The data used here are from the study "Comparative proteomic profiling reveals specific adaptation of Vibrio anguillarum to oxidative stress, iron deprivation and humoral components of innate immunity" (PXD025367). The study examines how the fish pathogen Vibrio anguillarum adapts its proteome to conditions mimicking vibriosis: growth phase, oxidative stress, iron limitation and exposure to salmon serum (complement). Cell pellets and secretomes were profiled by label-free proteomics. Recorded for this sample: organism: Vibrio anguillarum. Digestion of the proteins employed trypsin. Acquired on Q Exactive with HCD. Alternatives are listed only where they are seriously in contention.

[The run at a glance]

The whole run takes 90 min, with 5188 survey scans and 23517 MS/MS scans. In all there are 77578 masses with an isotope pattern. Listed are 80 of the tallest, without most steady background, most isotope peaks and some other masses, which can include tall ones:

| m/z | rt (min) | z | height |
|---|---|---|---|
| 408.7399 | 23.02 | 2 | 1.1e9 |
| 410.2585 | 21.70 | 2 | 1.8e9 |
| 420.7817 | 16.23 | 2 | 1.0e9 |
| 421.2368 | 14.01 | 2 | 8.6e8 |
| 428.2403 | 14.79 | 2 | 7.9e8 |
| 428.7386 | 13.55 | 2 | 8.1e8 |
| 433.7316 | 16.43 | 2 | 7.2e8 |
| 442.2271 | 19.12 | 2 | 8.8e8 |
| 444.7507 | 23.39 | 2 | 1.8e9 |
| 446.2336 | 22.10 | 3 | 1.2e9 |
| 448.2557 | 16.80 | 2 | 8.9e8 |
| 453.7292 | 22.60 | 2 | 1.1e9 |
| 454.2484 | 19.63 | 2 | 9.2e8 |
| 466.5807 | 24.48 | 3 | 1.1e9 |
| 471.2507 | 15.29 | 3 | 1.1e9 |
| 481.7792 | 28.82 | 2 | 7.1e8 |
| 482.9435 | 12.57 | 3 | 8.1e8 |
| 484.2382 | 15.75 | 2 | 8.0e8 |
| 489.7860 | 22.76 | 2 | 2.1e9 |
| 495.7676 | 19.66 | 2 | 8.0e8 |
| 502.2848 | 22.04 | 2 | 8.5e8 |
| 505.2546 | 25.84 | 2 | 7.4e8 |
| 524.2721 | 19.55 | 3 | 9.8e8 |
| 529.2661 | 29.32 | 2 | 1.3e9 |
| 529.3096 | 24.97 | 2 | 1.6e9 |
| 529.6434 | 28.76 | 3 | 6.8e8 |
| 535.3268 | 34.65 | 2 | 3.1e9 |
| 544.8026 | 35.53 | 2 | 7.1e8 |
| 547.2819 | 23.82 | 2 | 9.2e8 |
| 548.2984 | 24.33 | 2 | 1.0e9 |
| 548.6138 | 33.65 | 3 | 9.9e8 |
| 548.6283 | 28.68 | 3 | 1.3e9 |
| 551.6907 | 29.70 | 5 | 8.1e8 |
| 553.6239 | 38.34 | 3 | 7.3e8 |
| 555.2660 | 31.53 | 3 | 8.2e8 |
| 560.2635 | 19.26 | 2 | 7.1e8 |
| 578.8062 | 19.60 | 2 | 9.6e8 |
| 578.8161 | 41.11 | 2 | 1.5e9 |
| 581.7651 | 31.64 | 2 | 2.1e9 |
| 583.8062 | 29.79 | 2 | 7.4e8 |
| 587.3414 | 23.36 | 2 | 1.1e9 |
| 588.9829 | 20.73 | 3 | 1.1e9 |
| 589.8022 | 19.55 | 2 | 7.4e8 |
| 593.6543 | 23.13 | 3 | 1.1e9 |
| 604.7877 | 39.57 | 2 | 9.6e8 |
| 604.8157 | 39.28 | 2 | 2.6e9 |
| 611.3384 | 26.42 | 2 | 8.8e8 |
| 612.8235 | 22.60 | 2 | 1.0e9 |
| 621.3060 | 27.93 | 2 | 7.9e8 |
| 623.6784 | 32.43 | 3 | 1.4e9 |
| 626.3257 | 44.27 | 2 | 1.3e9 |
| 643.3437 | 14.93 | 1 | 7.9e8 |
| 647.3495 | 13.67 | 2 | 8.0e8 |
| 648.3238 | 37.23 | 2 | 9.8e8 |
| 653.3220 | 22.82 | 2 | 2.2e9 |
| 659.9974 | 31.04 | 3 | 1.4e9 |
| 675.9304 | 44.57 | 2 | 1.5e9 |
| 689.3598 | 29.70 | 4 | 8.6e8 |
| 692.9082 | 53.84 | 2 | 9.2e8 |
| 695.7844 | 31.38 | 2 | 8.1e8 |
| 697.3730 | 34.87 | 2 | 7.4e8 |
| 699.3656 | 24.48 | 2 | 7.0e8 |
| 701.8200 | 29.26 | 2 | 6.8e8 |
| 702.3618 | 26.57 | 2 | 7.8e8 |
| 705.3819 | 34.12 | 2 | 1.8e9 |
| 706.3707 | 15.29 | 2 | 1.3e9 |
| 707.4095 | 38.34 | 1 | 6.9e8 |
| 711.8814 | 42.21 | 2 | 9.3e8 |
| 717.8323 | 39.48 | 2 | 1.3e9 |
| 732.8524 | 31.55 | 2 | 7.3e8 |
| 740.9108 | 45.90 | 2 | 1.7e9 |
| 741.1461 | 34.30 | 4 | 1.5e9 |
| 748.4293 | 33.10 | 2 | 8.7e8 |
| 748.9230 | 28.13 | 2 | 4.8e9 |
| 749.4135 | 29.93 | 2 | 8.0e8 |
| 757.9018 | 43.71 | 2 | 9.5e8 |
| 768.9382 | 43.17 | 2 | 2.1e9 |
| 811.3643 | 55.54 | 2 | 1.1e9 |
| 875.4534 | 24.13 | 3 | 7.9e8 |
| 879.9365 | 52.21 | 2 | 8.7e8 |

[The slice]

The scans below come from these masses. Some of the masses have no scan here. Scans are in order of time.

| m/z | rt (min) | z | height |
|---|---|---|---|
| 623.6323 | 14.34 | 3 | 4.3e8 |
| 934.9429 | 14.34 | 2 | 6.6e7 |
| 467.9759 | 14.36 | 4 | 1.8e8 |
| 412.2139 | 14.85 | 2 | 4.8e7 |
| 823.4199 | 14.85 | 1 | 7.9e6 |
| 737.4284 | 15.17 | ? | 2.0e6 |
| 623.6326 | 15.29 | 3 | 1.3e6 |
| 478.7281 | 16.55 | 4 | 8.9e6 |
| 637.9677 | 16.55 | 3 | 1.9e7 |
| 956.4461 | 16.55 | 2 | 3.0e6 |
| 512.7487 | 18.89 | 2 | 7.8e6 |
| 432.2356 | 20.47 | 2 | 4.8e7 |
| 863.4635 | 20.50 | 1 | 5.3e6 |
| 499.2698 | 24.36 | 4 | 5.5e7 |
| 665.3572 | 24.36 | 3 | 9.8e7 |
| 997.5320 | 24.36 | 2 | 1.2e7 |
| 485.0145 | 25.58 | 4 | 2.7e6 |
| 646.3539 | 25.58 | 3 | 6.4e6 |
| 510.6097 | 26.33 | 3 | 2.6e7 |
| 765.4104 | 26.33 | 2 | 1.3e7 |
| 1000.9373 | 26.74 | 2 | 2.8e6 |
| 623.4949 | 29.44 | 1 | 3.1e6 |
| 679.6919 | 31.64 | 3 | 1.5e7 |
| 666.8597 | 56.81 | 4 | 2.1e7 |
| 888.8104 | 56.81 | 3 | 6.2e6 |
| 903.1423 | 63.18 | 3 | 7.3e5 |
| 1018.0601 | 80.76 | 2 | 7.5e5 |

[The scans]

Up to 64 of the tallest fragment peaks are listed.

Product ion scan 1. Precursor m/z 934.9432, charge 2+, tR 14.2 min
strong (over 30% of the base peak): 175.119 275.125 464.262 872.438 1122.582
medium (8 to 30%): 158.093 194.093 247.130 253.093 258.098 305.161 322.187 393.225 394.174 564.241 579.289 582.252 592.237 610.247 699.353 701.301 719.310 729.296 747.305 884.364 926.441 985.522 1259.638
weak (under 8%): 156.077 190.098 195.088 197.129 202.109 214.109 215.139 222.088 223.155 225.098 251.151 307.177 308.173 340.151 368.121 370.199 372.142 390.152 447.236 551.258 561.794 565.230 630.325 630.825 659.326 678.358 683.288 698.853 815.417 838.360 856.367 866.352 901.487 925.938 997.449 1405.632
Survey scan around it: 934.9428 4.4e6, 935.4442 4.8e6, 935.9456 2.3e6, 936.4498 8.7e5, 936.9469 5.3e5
ID: ELDDHHHLGHVDAAFR
Posterior probability: 0.99
Could also be: none found
Labelled peaks: 464.262 is y4+, 175.119 is y1+, 275.125 is internal HH, 872.438 is y8+, 1122.582 is y10+, 985.522 is y9+, 610.247 is b5+, 582.252 is a5+, 592.237 is b5-H2O+, 247.130 is internal HH-CO, 747.305 is b6+, 579.289 is y5+, 729.296 is b6-H2O+, 305.161 is y2-NH3+, 719.310 is a6+, 1259.638 is y11+, 322.187 is y2+, 884.364 is b7+, 158.093 is y1-NH3+, 253.093 is internal DH, 699.353 is y12++ M+1, 393.225 is y3+, 926.441 is precursor-H2O++ M+1, 815.417 is y7+, 698.853 is y12++, 215.139 is a2+, 866.352 is b7-H2O+, 195.088 is internal GH, 225.098 is internal DH-CO, 678.358 is y6+, 925.938 is precursor-H2O++, 561.794 is y10++, 997.449 is b8+, 390.152 is internal DHH, 251.151 is internal HL, 856.367 is a7+, 630.825 is y11++ M+1, 308.173 is internal HLG, 223.155 is internal HL-CO, 1405.632 is b12+, 368.121 is internal DDH, 447.236 is y4-NH3+, 630.325 is y11++, 340.151 is b3-H2O+

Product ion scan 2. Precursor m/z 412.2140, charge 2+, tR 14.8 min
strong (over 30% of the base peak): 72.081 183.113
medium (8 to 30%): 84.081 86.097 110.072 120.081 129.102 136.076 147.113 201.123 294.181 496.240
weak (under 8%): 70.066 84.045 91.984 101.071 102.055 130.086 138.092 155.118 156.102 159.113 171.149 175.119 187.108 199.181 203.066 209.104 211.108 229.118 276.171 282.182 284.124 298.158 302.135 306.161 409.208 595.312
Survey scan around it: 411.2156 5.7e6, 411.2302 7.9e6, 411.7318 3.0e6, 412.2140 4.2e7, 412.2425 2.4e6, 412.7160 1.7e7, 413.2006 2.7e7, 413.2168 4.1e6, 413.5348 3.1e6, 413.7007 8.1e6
ID: EVVSDFK
Posterior probability: 0.99
Could also be: none found
Labelled peaks: 72.081 is immonium V, 294.181 is y2+, 201.123 is a2+, 147.113 is y1+, 129.102 is y1-H2O+, 496.240 is y4+, 120.081 is immonium F, 84.081 is immonium K-NH3, 84.045 is immonium E-H2O, 211.108 is b2-H2O+, 130.086 is y1-NH3+, 102.055 is a1+, 302.135 is internal VSD, 276.171 is y2-H2O+, 284.124 is internal VSD-H2O, 229.118 is b2+, 595.312 is y5+, 203.066 is internal SD, 187.108 is internal VS, 298.158 is y5++, 409.208 is y3+, 159.113 is internal VS-CO

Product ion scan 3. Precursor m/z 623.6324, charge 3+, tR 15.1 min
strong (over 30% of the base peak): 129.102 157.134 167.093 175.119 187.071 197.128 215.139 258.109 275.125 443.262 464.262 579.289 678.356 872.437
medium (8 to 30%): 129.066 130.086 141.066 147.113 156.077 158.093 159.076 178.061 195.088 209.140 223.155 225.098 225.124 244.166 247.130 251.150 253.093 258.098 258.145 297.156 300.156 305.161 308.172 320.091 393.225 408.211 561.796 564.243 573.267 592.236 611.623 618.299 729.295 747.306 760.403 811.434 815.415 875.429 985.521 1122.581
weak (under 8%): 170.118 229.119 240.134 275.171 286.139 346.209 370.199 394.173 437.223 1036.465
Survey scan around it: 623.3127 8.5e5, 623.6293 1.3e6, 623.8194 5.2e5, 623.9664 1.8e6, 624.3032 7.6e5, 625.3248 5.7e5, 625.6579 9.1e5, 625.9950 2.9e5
Same neutral mass as scan 1, at another charge. Shared peaks include that scan's y4+, y5+, y6+, y7+, y8+, y9+, y10+ and y10++.
ID: ELDDHHHLGHVDAAFR
Posterior probability: 0.99
Could also be: none found
Labelled peaks: 464.262 is y4+, 258.109 is internal DAA, 215.139 is a2+, 579.289 is y5+, 175.119 is y1+, 678.356 is y6+, 872.437 is y8+, 225.124 is b2-H2O+, 305.161 is y2-NH3+, 985.521 is y9+, 592.236 is b5-H2O+, 158.093 is y1-NH3+, 408.211 is y7++, 308.172 is internal HLG, 561.796 is y10++, 1122.581 is y10+, 393.225 is y3+, 729.295 is b6-H2O+, 815.415 is y7+, 747.306 is b6+, 286.139 is internal VDA, 1036.465 is b9-H2O+

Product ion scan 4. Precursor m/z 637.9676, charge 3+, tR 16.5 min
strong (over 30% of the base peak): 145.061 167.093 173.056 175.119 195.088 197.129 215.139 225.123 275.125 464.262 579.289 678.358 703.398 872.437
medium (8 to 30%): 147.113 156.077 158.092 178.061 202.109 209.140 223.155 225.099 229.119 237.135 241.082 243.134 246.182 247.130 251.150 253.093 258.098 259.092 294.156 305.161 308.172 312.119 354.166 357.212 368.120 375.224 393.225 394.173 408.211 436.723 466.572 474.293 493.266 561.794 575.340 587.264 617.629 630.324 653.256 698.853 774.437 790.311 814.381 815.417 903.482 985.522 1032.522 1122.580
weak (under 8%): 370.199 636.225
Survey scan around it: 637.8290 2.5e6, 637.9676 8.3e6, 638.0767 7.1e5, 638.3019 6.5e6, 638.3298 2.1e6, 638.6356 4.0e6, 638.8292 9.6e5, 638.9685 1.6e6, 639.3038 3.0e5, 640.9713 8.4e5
Compared with scan 3, the neutral mass is about 43.01 Da heavier. The peaks in common include scan 3's y5+, y6+, y7+, y7++, y8+, y9+, y10+ and y10++. Moved by the same mass: scan 3's b6+ to 790.311.
ID: (carb)-ELDDHHHLGHVDAAFR
Posterior probability: 0.75
Could also be: none found
Labelled peaks: 464.262 is y4+, 173.056 is b1+, 579.289 is y5+, 175.119 is y1+, 275.125 is internal HH, 872.437 is y8+, 678.358 is y6+, 145.061 is a1+, 167.093 is internal GH-CO, 195.088 is internal GH, 985.522 is y9+, 561.794 is y10++, 251.150 is internal HL, 223.155 is internal HL-CO, 209.140 is internal HV-CO, 408.211 is y7++, 158.092 is y1-NH3+, 305.161 is y2-NH3+, 436.723 is y8++, 815.417 is y7+, 630.324 is y11++, 1122.580 is y10+, 308.172 is internal HLG, 368.120 is internal DDH, 393.225 is y3+, 253.093 is internal DH, 247.130 is internal HH-CO, 225.099 is internal DH-CO, 294.156 is internal GHV, 698.853 is y12++, 653.256 is b5+, 493.266 is y9++, 229.119 is internal LD, 790.311 is b6+, 237.135 is internal HV

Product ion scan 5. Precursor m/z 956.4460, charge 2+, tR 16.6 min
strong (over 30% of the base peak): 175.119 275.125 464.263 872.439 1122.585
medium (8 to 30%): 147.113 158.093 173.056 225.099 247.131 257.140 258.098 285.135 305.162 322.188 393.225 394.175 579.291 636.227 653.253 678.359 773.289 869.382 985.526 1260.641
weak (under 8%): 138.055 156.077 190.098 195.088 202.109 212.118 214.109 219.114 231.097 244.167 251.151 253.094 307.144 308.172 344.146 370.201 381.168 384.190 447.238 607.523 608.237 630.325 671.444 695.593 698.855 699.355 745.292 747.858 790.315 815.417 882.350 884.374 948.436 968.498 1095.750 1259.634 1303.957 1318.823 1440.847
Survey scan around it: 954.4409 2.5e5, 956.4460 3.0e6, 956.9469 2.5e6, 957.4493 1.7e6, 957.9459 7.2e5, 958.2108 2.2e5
Against scan 3, the neutral mass is about 43.00 Da heavier. Recurring here: that scan's y3+, y4+, y5+, y6+, y7+, y8+, y9+ and y10+. Moved by the same mass: that scan's b6+ to 790.315.
ID: (carb)-ELDDHHHLGHVDAAFR
Posterior probability: 0.90
Could also be: none found
Labelled peaks: 464.263 is y4+, 175.119 is y1+, 275.125 is internal HH, 1122.585 is y10+, 872.439 is y8+, 985.526 is y9+, 393.225 is y3+, 579.291 is y5+, 158.093 is y1-NH3+, 247.131 is internal HH-CO, 305.162 is y2-NH3+, 653.253 is b5+, 225.099 is internal DH-CO, 322.188 is y2+, 678.359 is y6+, 173.056 is b1+, 699.355 is y12++ M+1, 251.151 is internal HL, 815.417 is y7+, 253.094 is internal DH, 698.855 is y12++, 790.315 is b6+, 344.146 is internal LDD, 1259.634 is y11+, 195.088 is internal GH, 630.325 is y11++, 219.114 is internal AF, 447.238 is y4-NH3+, 308.172 is internal HLG, 968.498 is y9-NH3+, 747.858 is y13-NH3++

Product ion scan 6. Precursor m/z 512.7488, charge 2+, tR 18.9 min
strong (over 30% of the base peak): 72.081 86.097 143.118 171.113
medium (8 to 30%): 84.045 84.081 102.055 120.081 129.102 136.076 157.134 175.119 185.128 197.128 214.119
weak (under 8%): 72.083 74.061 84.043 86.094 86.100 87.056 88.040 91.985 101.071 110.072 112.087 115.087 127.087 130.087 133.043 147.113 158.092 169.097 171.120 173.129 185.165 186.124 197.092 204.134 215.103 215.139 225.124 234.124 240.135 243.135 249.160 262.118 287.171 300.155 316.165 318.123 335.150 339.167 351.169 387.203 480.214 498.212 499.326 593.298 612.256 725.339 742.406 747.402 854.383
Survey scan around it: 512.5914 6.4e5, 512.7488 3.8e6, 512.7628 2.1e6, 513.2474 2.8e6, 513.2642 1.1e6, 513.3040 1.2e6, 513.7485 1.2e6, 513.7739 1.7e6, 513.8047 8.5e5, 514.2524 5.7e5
ID: GLELNYC(cam)R
Posterior probability: 0.99
Could also be: none found
Labelled peaks: 86.097 is immonium L/I, 143.118 is a2+, 171.113 is b2+, 102.055 is immonium E, 175.119 is y1+, 136.076 is immonium Y, 84.045 is immonium E-H2O, 612.256 is y4+, 215.139 is internal LE-CO, 335.150 is y2+, 87.056 is immonium N, 725.339 is y5+, 318.123 is y2-NH3+, 300.155 is b3+, 498.212 is y3+, 225.124 is internal LE-H2O, 112.087 is immonium R-NH3, 854.383 is y6+, 243.135 is internal LE, 133.043 is immonium C(cam), 158.092 is y1-NH3+

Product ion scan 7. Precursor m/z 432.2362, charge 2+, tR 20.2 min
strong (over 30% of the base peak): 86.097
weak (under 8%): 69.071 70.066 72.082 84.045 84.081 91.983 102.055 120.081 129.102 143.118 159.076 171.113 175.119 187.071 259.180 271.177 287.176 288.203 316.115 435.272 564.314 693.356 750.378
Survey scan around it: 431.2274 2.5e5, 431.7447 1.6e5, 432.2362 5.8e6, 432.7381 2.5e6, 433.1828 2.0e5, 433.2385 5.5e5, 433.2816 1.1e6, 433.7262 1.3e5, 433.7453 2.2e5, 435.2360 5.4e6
ID: IGEEFIR
Posterior probability: 0.99
Could also be: none found
Labelled peaks: 86.097 is immonium L/I, 171.113 is b2+, 175.119 is y1+, 143.118 is a2+, 750.378 is y6+, 102.055 is immonium E, 120.081 is immonium F, 435.272 is y3+, 187.071 is internal GE, 564.314 is y4+, 84.045 is immonium E-H2O, 288.203 is y2+, 159.076 is internal GE-CO, 693.356 is y5+, 316.115 is internal GEE, 271.177 is y2-NH3+

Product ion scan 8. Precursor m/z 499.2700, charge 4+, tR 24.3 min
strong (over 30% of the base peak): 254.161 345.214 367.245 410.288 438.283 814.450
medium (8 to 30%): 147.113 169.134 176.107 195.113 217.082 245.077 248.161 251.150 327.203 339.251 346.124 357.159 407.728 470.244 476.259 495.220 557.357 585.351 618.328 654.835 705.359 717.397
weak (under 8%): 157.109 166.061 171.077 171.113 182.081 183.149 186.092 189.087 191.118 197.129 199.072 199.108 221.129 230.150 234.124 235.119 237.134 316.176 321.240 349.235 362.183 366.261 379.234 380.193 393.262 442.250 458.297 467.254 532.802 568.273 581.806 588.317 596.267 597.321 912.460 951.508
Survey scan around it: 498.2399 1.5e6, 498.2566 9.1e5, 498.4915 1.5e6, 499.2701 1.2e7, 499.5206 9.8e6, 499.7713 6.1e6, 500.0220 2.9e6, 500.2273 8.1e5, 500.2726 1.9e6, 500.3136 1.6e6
ID: RPIAFTDEIHPVC(cam)LPTK
Posterior probability: 0.99
Could also be: none found
Labelled peaks: 438.283 is b4+, 345.214 is y3+, 410.288 is a4+, 367.245 is b3+, 814.450 is y7+, 254.161 is b2+, 357.159 is internal PVC(cam), 585.351 is b5+, 557.357 is a5+, 217.082 is internal TD, 147.113 is y1+, 618.328 is y5+, 476.259 is y8++, 346.124 is internal TDE, 470.244 is internal PVC(cam)L, 654.835 is y11++, 251.150 is internal IH, 407.728 is y7++, 169.134 is internal PV-CO, 248.161 is y2+, 339.251 is a3+, 245.077 is internal DE, 327.203 is y3-H2O+, 705.359 is y12++, 717.397 is y6+, 495.220 is internal DEIH, 197.129 is internal PV, 951.508 is y8+, 237.134 is b2-NH3+, 349.235 is b3-H2O+, 467.254 is y8-H2O++, 912.460 is b8-H2O+, 380.193 is internal EIH, 458.297 is y4+, 235.119 is internal HP, 171.113 is internal PT-CO, 189.087 is internal TD-CO, 199.108 is internal PT, 581.806 is b10-H2O++, 362.183 is internal EIH-H2O, 597.321 is y10++, 230.150 is y2-H2O+, 588.317 is y10-H2O++, 199.072 is internal TD-H2O, 532.802 is y9++

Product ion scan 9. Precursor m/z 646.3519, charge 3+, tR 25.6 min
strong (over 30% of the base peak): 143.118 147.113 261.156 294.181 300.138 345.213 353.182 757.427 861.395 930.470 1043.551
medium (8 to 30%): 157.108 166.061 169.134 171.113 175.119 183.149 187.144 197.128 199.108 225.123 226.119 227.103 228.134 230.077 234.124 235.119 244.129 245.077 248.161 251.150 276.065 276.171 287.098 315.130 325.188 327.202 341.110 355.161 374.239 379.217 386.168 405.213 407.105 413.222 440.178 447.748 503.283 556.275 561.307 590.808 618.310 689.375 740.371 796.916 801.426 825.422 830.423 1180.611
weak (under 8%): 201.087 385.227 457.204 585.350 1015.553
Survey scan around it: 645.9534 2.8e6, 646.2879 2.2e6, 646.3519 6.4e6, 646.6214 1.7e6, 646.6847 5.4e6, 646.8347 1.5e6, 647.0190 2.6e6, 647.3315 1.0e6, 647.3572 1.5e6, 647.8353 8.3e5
Relative to scan 8, the neutral mass is about 57.02 Da lighter. Shared peaks include scan 8's b5+, y1+, y2+ and y3+. Shifted by that mass, divided by the ion's charge: scan 8's y5+ to 561.307, y7+ to 757.427, y7++ to 379.217, y8++ to 447.748.
ID: RPIAFTDEIHPVCLPTK
Posterior probability: 0.99
Could also be: none found
Labelled peaks: 147.113 is y1+, 757.427 is y7+, 345.213 is y3+, 930.470 is b8+, 300.138 is internal PVC, 1043.551 is b9+, 801.426 is b7+, 590.808 is b10++, 413.222 is internal PVCL, 740.371 is b13++, 248.161 is y2+, 796.916 is b14++, 1180.611 is b10+, 379.217 is y7++, 175.119 is b3-H2O++, 561.307 is y5+, 447.748 is y8++, 327.202 is y3-H2O+, 585.350 is b5+, 1015.553 is a9+

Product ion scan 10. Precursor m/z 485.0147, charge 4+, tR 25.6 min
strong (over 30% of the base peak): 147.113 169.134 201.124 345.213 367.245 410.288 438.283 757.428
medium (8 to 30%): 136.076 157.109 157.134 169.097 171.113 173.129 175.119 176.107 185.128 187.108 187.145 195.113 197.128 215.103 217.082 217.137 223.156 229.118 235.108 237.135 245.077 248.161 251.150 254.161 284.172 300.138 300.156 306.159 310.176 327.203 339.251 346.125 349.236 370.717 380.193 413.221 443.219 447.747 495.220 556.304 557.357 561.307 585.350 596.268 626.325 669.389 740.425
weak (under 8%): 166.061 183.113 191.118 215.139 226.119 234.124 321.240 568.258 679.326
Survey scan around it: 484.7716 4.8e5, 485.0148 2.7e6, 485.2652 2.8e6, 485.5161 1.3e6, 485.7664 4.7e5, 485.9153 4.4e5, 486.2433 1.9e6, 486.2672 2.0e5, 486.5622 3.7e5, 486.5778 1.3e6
Same neutral mass as scan 9, at another charge and at about the same time. Shared peaks include that scan's b5+, y1+, y2+, y3+, y5+, y7+ and y8++.
ID: RPIAFTDEIHPVCLPTK
Posterior probability: 0.99
Could also be: none found
Labelled peaks: 438.283 is b4+, 410.288 is a4+, 367.245 is b3+, 345.213 is y3+, 147.113 is y1+, 757.428 is y7+, 254.161 is b2+, 557.357 is a5+, 585.350 is b5+, 300.138 is internal PVC, 495.220 is internal DEIH, 447.747 is y8++, 175.119 is b3-H2O++, 248.161 is y2+, 413.221 is internal PVCL, 346.125 is internal TDE, 626.325 is y11++, 561.307 is y5+, 349.236 is b3-H2O+, 284.172 is b5-H2O++, 237.135 is b2-NH3+, 380.193 is internal EIH, 339.251 is a3+, 327.203 is y3-H2O+

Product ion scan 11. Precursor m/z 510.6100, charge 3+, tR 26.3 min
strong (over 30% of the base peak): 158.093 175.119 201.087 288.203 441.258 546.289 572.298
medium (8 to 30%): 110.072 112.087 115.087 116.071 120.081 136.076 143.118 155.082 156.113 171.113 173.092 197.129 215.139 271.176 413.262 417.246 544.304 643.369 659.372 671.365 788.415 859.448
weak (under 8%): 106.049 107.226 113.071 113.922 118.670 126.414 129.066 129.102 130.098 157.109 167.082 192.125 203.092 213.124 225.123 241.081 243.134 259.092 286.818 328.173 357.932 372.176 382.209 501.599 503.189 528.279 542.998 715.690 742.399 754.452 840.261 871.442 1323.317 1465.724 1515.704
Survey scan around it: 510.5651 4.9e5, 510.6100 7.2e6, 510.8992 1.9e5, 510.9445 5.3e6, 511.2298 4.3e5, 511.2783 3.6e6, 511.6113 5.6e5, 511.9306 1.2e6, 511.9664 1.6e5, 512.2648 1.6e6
ID: RNGLMVAEIEELR
Posterior probability: 0.99
Could also be: none found
Labelled peaks: 175.119 is y1+, 288.203 is y2+, 572.298 is b5+, 201.087 is internal AE, 546.289 is y4+, 441.258 is b4+, 158.093 is y1-NH3+, 173.092 is internal AE-CO, 171.113 is internal GL, 112.087 is immonium R-NH3, 859.448 is y7+, 643.369 is a6+, 544.304 is a5+, 659.372 is y5+, 417.246 is y3+, 671.365 is b6+, 215.139 is internal EI-CO, 143.118 is internal GL-CO, 271.176 is y2-NH3+, 413.262 is a4+, 788.415 is y6+, 742.399 is b7+, 243.134 is internal EI, 528.279 is y4-H2O+, 871.442 is b8+, 372.176 is internal EIE, 328.173 is b3+, 241.081 is internal EE-H2O, 157.109 is y1-H2O+, 225.123 is internal EI-H2O, 259.092 is internal EE

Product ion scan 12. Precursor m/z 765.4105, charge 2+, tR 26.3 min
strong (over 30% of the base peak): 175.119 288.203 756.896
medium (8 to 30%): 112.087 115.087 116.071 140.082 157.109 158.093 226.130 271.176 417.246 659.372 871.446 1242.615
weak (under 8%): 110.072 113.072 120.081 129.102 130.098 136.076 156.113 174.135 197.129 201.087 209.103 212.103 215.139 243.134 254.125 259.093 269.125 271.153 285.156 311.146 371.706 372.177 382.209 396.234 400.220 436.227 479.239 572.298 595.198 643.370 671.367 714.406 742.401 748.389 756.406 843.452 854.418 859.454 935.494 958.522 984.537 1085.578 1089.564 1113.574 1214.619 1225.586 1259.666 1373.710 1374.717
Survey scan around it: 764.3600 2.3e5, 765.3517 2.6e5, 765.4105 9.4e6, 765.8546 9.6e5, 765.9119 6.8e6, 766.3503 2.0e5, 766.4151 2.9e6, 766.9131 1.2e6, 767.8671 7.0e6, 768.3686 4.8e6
Same neutral mass as scan 11, in a different charge state and at about the same time. Shared peaks include that scan's b6+, b7+, b8+, y1+, y2+, y3+, y5+ and y7+.
ID: RNGLMVAEIEELR
Posterior probability: 0.99
Could also be: none found
Labelled peaks: 288.203 is y2+, 175.119 is y1+, 756.896 is precursor-NH3++, 157.109 is y1-H2O+, 158.093 is y1-NH3+, 271.176 is y2-NH3+, 112.087 is immonium R-NH3, 417.246 is y3+, 1242.615 is b11+, 871.446 is b8+, 659.372 is y5+, 254.125 is b2-NH3+, 1113.574 is b10+, 243.134 is internal EI, 259.093 is internal EE, 854.418 is b8-NH3+, 1214.619 is a11+, 572.298 is b5+, 215.139 is internal EI-CO, 859.454 is y7+, 201.087 is internal AE, 756.406 is precursor-H2O++, 1374.717 is y12+ M+1, 742.401 is b7+, 984.537 is b9+, 1085.578 is a10+, 271.153 is b2+, 1373.710 is y12+, 311.146 is b3-NH3+, 843.452 is a8+, 671.367 is b6+, 400.220 is y3-NH3+, 958.522 is y8+, 643.370 is a6+, 436.227 is b8++, 371.706 is b7++, 1225.586 is b11-NH3+, 1259.666 is y11+, 372.177 is internal EIE, 285.156 is internal NGL, 714.406 is a7+, 1089.564 is y9+

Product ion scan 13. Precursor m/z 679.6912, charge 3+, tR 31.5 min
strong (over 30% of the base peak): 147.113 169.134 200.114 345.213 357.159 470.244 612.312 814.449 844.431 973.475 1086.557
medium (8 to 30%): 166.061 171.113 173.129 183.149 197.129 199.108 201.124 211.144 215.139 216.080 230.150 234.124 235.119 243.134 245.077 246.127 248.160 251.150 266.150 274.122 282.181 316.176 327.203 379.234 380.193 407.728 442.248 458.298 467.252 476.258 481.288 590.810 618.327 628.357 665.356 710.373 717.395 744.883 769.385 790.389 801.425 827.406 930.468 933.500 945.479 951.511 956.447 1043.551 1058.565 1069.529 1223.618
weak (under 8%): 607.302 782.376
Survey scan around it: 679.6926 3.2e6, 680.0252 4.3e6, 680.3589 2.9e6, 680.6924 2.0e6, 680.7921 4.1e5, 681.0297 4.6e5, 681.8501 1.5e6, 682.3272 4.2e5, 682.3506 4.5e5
Against scan 8, this peptide measures about 43.00 Da heavier. The peaks in common include scan 8's y3+, y4+, y5+, y6+, y7+, y7++, y8+ and y8++. Moved by the same mass: scan 8's b4+ to 481.288, b5+ to 628.357.
ID: (carb)-RPIAFTDEIHPVC(cam)LPTK
Posterior probability: 0.65
Could also be: none found
Labelled peaks: 345.213 is y3+, 814.449 is y7+, 357.159 is internal PVC(cam), 973.475 is b8+, 147.113 is y1+, 844.431 is b7+, 200.114 is b1+, 470.244 is internal PVC(cam)L, 1086.557 is b9+, 612.312 is b10++, 169.134 is internal PV-CO, 197.129 is internal PV, 248.160 is y2+, 476.258 is y8++, 481.288 is b4+, 956.447 is b8-NH3+, 183.149 is internal PI-CO, 618.327 is y5+, 251.150 is internal IH, 171.113 is internal PT-CO, 790.389 is b13++, 407.728 is y7++, 458.298 is y4+, 1069.529 is b9-NH3+, 235.119 is internal HP, 199.108 is internal PT, 827.406 is b7-NH3+, 327.203 is y3-H2O+, 710.373 is b12++, 246.127 is internal C(cam)L-CO, 1058.565 is a9+, 628.357 is b5+, 717.395 is y6+, 467.252 is y8-H2O++, 215.139 is internal EI-CO, 211.144 is internal PI, 1223.618 is b10+, 380.193 is internal EIH, 243.134 is internal EI, 282.181 is internal PIA, 933.500 is y8-H2O+, 230.150 is y2-H2O+, 245.077 is internal DE, 951.511 is y8+, 945.479 is a8+, 274.122 is internal C(cam)L

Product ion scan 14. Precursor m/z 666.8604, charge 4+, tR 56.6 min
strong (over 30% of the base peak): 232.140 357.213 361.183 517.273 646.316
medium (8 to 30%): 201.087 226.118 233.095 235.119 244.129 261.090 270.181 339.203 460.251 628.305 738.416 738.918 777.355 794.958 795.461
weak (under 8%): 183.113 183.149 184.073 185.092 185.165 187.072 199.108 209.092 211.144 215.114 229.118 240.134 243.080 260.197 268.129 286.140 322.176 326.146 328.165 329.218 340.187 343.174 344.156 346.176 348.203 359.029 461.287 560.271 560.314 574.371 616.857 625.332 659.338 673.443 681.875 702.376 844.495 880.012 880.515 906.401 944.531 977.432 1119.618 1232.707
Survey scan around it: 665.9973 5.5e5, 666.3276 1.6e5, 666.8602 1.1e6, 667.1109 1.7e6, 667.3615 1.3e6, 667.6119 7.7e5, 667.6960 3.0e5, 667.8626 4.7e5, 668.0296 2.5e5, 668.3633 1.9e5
ID: DKLPTFVDVPHLLLVAEMEGVEGR
Posterior probability: 0.99
Could also be: none found
Labelled peaks: 517.273 is y5+, 232.140 is y2+, 646.316 is y6+, 361.183 is y3+, 357.213 is b3+, 339.203 is b3-H2O+, 244.129 is b2+, 226.118 is b2-H2O+, 777.355 is y7+, 261.090 is internal EM, 460.251 is y4+, 201.087 is internal AE, 795.461 is b14++ M+1, 233.095 is internal EM-CO, 738.918 is b13++ M+1, 628.305 is y6-H2O+, 794.958 is b14++, 738.416 is b13++, 235.119 is internal PH, 681.875 is b12++, 215.114 is y2-NH3+, 560.271 is internal PTFVD, 183.149 is internal LP-CO, 329.218 is a3+, 243.080 is internal EM-H2O, 574.371 is internal PHLLL, 880.515 is b16++ M+1, 461.287 is internal PHLL, 625.332 is b11++, 187.072 is internal EG, 199.108 is internal PT, 346.176 is internal PTF, 343.174 is y3-H2O+, 702.376 is b6+, 944.531 is b17++, 844.495 is b15++, 673.443 is internal PHLLLV, 977.432 is y9+, 880.012 is b16++, 340.187 is b3-NH3+, 344.156 is y3-NH3+, 229.118 is internal VE, 328.165 is internal PTF-H2O, 906.401 is y8+, 211.144 is internal LP, 348.203 is internal PHL, 659.338 is internal PTFVDV, 286.140 is internal EGV, 268.129 is internal EGV-H2O

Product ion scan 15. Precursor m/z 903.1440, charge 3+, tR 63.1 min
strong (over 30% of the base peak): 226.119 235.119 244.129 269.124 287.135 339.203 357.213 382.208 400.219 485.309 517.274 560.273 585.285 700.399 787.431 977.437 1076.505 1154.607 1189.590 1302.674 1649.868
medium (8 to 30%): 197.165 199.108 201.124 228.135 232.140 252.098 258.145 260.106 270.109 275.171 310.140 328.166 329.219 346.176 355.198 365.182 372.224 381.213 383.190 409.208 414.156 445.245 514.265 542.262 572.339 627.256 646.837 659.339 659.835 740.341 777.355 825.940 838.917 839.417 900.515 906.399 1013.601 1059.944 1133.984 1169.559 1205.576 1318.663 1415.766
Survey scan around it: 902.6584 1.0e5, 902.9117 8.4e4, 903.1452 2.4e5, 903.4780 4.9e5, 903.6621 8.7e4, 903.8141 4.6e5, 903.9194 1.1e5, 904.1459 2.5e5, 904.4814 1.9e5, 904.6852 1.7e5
Relative to scan 14, the neutral mass is about 43.00 Da heavier. Shared peaks include scan 14's y2+, y5+, y7+, y8+ and y9+. Moved by the same mass, divided by the ion's charge: scan 14's b2+ to 287.135, b3+ to 400.219, b11++ to 646.837.
ID: (carb)-DKLPTFVDVPHLLLVAEMEGVEGR
Posterior probability: 0.90
Could also be: none found
Labelled peaks: 382.208 is b3-H2O+, 400.219 is b3+, 560.273 is internal PTFVD, 1649.868 is y15+, 977.437 is y9+, 269.124 is b2-H2O+, 287.135 is b2+, 1189.590 is y11+, 1076.505 is y10+, 517.274 is y5+, 1302.674 is y12+, 1154.607 is y21++, 232.140 is y2+, 328.166 is internal PTF-H2O, 777.355 is y7+, 346.176 is internal PTF, 906.399 is y8+, 372.224 is a3+, 659.339 is internal PTFVDV, 270.109 is b2-NH3+, 1415.766 is y13+, 445.245 is internal PTFV, 646.837 is b11++, 383.190 is b3-NH3+

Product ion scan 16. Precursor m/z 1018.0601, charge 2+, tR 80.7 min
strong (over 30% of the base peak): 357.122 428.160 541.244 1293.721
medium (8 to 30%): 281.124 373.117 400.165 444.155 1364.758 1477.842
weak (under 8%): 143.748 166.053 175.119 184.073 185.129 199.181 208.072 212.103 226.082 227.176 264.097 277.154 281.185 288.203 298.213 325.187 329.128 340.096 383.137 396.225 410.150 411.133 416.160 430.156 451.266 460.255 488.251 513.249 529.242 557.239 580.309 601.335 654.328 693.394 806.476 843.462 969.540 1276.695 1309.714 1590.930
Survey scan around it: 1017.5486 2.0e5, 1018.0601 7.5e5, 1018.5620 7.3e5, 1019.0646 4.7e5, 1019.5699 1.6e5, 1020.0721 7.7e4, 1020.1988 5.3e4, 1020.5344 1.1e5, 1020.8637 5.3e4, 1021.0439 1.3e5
ID: QNMALLAPNIYILEYLR
Posterior probability: 0.99
Could also be: none found
Labelled peaks: 428.160 is b4-NH3+, 357.122 is b3-NH3+, 1293.721 is y10+, 541.244 is b5-NH3+, 1364.758 is y11+, 1477.842 is y12+, 654.328 is b6-NH3+, 175.119 is y1+, 212.103 is internal PN, 451.266 is y3+, 325.187 is internal PNI, 969.540 is y7+, 488.251 is internal PNIY, 693.394 is y5+, 580.309 is y4+, 601.335 is internal PNIYI, 806.476 is y6+, 226.082 is b2-NH3+, 227.176 is internal LL, 288.203 is y2+, 1276.695 is y10-NH3+, 396.225 is internal LAPN, 298.213 is internal ALL, 185.129 is internal AL, 1590.930 is y13+, 277.154 is internal IY, 199.181 is internal LL-CO

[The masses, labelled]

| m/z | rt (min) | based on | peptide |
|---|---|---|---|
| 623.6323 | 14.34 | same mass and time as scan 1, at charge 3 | ELDDHHHLGHVDAAFR |
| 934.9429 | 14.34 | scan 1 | ELDDHHHLGHVDAAFR |
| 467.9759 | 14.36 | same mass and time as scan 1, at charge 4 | ELDDHHHLGHVDAAFR |
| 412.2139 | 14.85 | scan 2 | EVVSDFK |
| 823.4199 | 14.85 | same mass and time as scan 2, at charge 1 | EVVSDFK |
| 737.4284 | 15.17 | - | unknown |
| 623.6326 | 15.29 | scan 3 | ELDDHHHLGHVDAAFR |
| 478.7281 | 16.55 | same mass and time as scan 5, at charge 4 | (carb)-ELDDHHHLGHVDAAFR |
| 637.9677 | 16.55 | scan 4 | (carb)-ELDDHHHLGHVDAAFR (uncertain) |
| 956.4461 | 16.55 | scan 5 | (carb)-ELDDHHHLGHVDAAFR |
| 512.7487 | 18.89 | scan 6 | GLELNYC(cam)R |
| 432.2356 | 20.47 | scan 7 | IGEEFIR |
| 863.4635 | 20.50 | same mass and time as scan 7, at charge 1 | IGEEFIR |
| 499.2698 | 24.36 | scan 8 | RPIAFTDEIHPVC(cam)LPTK |
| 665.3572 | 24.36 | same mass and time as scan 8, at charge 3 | RPIAFTDEIHPVC(cam)LPTK |
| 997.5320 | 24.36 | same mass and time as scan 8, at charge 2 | RPIAFTDEIHPVC(cam)LPTK |
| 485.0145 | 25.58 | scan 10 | RPIAFTDEIHPVCLPTK |
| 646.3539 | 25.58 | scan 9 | RPIAFTDEIHPVCLPTK |
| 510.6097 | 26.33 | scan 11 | RNGLMVAEIEELR |
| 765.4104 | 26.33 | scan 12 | RNGLMVAEIEELR |
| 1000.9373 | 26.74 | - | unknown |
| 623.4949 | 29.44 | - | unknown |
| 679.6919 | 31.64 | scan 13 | (carb)-RPIAFTDEIHPVC(cam)LPTK (uncertain) |
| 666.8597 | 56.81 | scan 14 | DKLPTFVDVPHLLLVAEMEGVEGR |
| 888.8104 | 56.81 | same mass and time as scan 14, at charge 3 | DKLPTFVDVPHLLLVAEMEGVEGR |
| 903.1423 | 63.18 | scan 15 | (carb)-DKLPTFVDVPHLLLVAEMEGVEGR |
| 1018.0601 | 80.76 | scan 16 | QNMALLAPNIYILEYLR |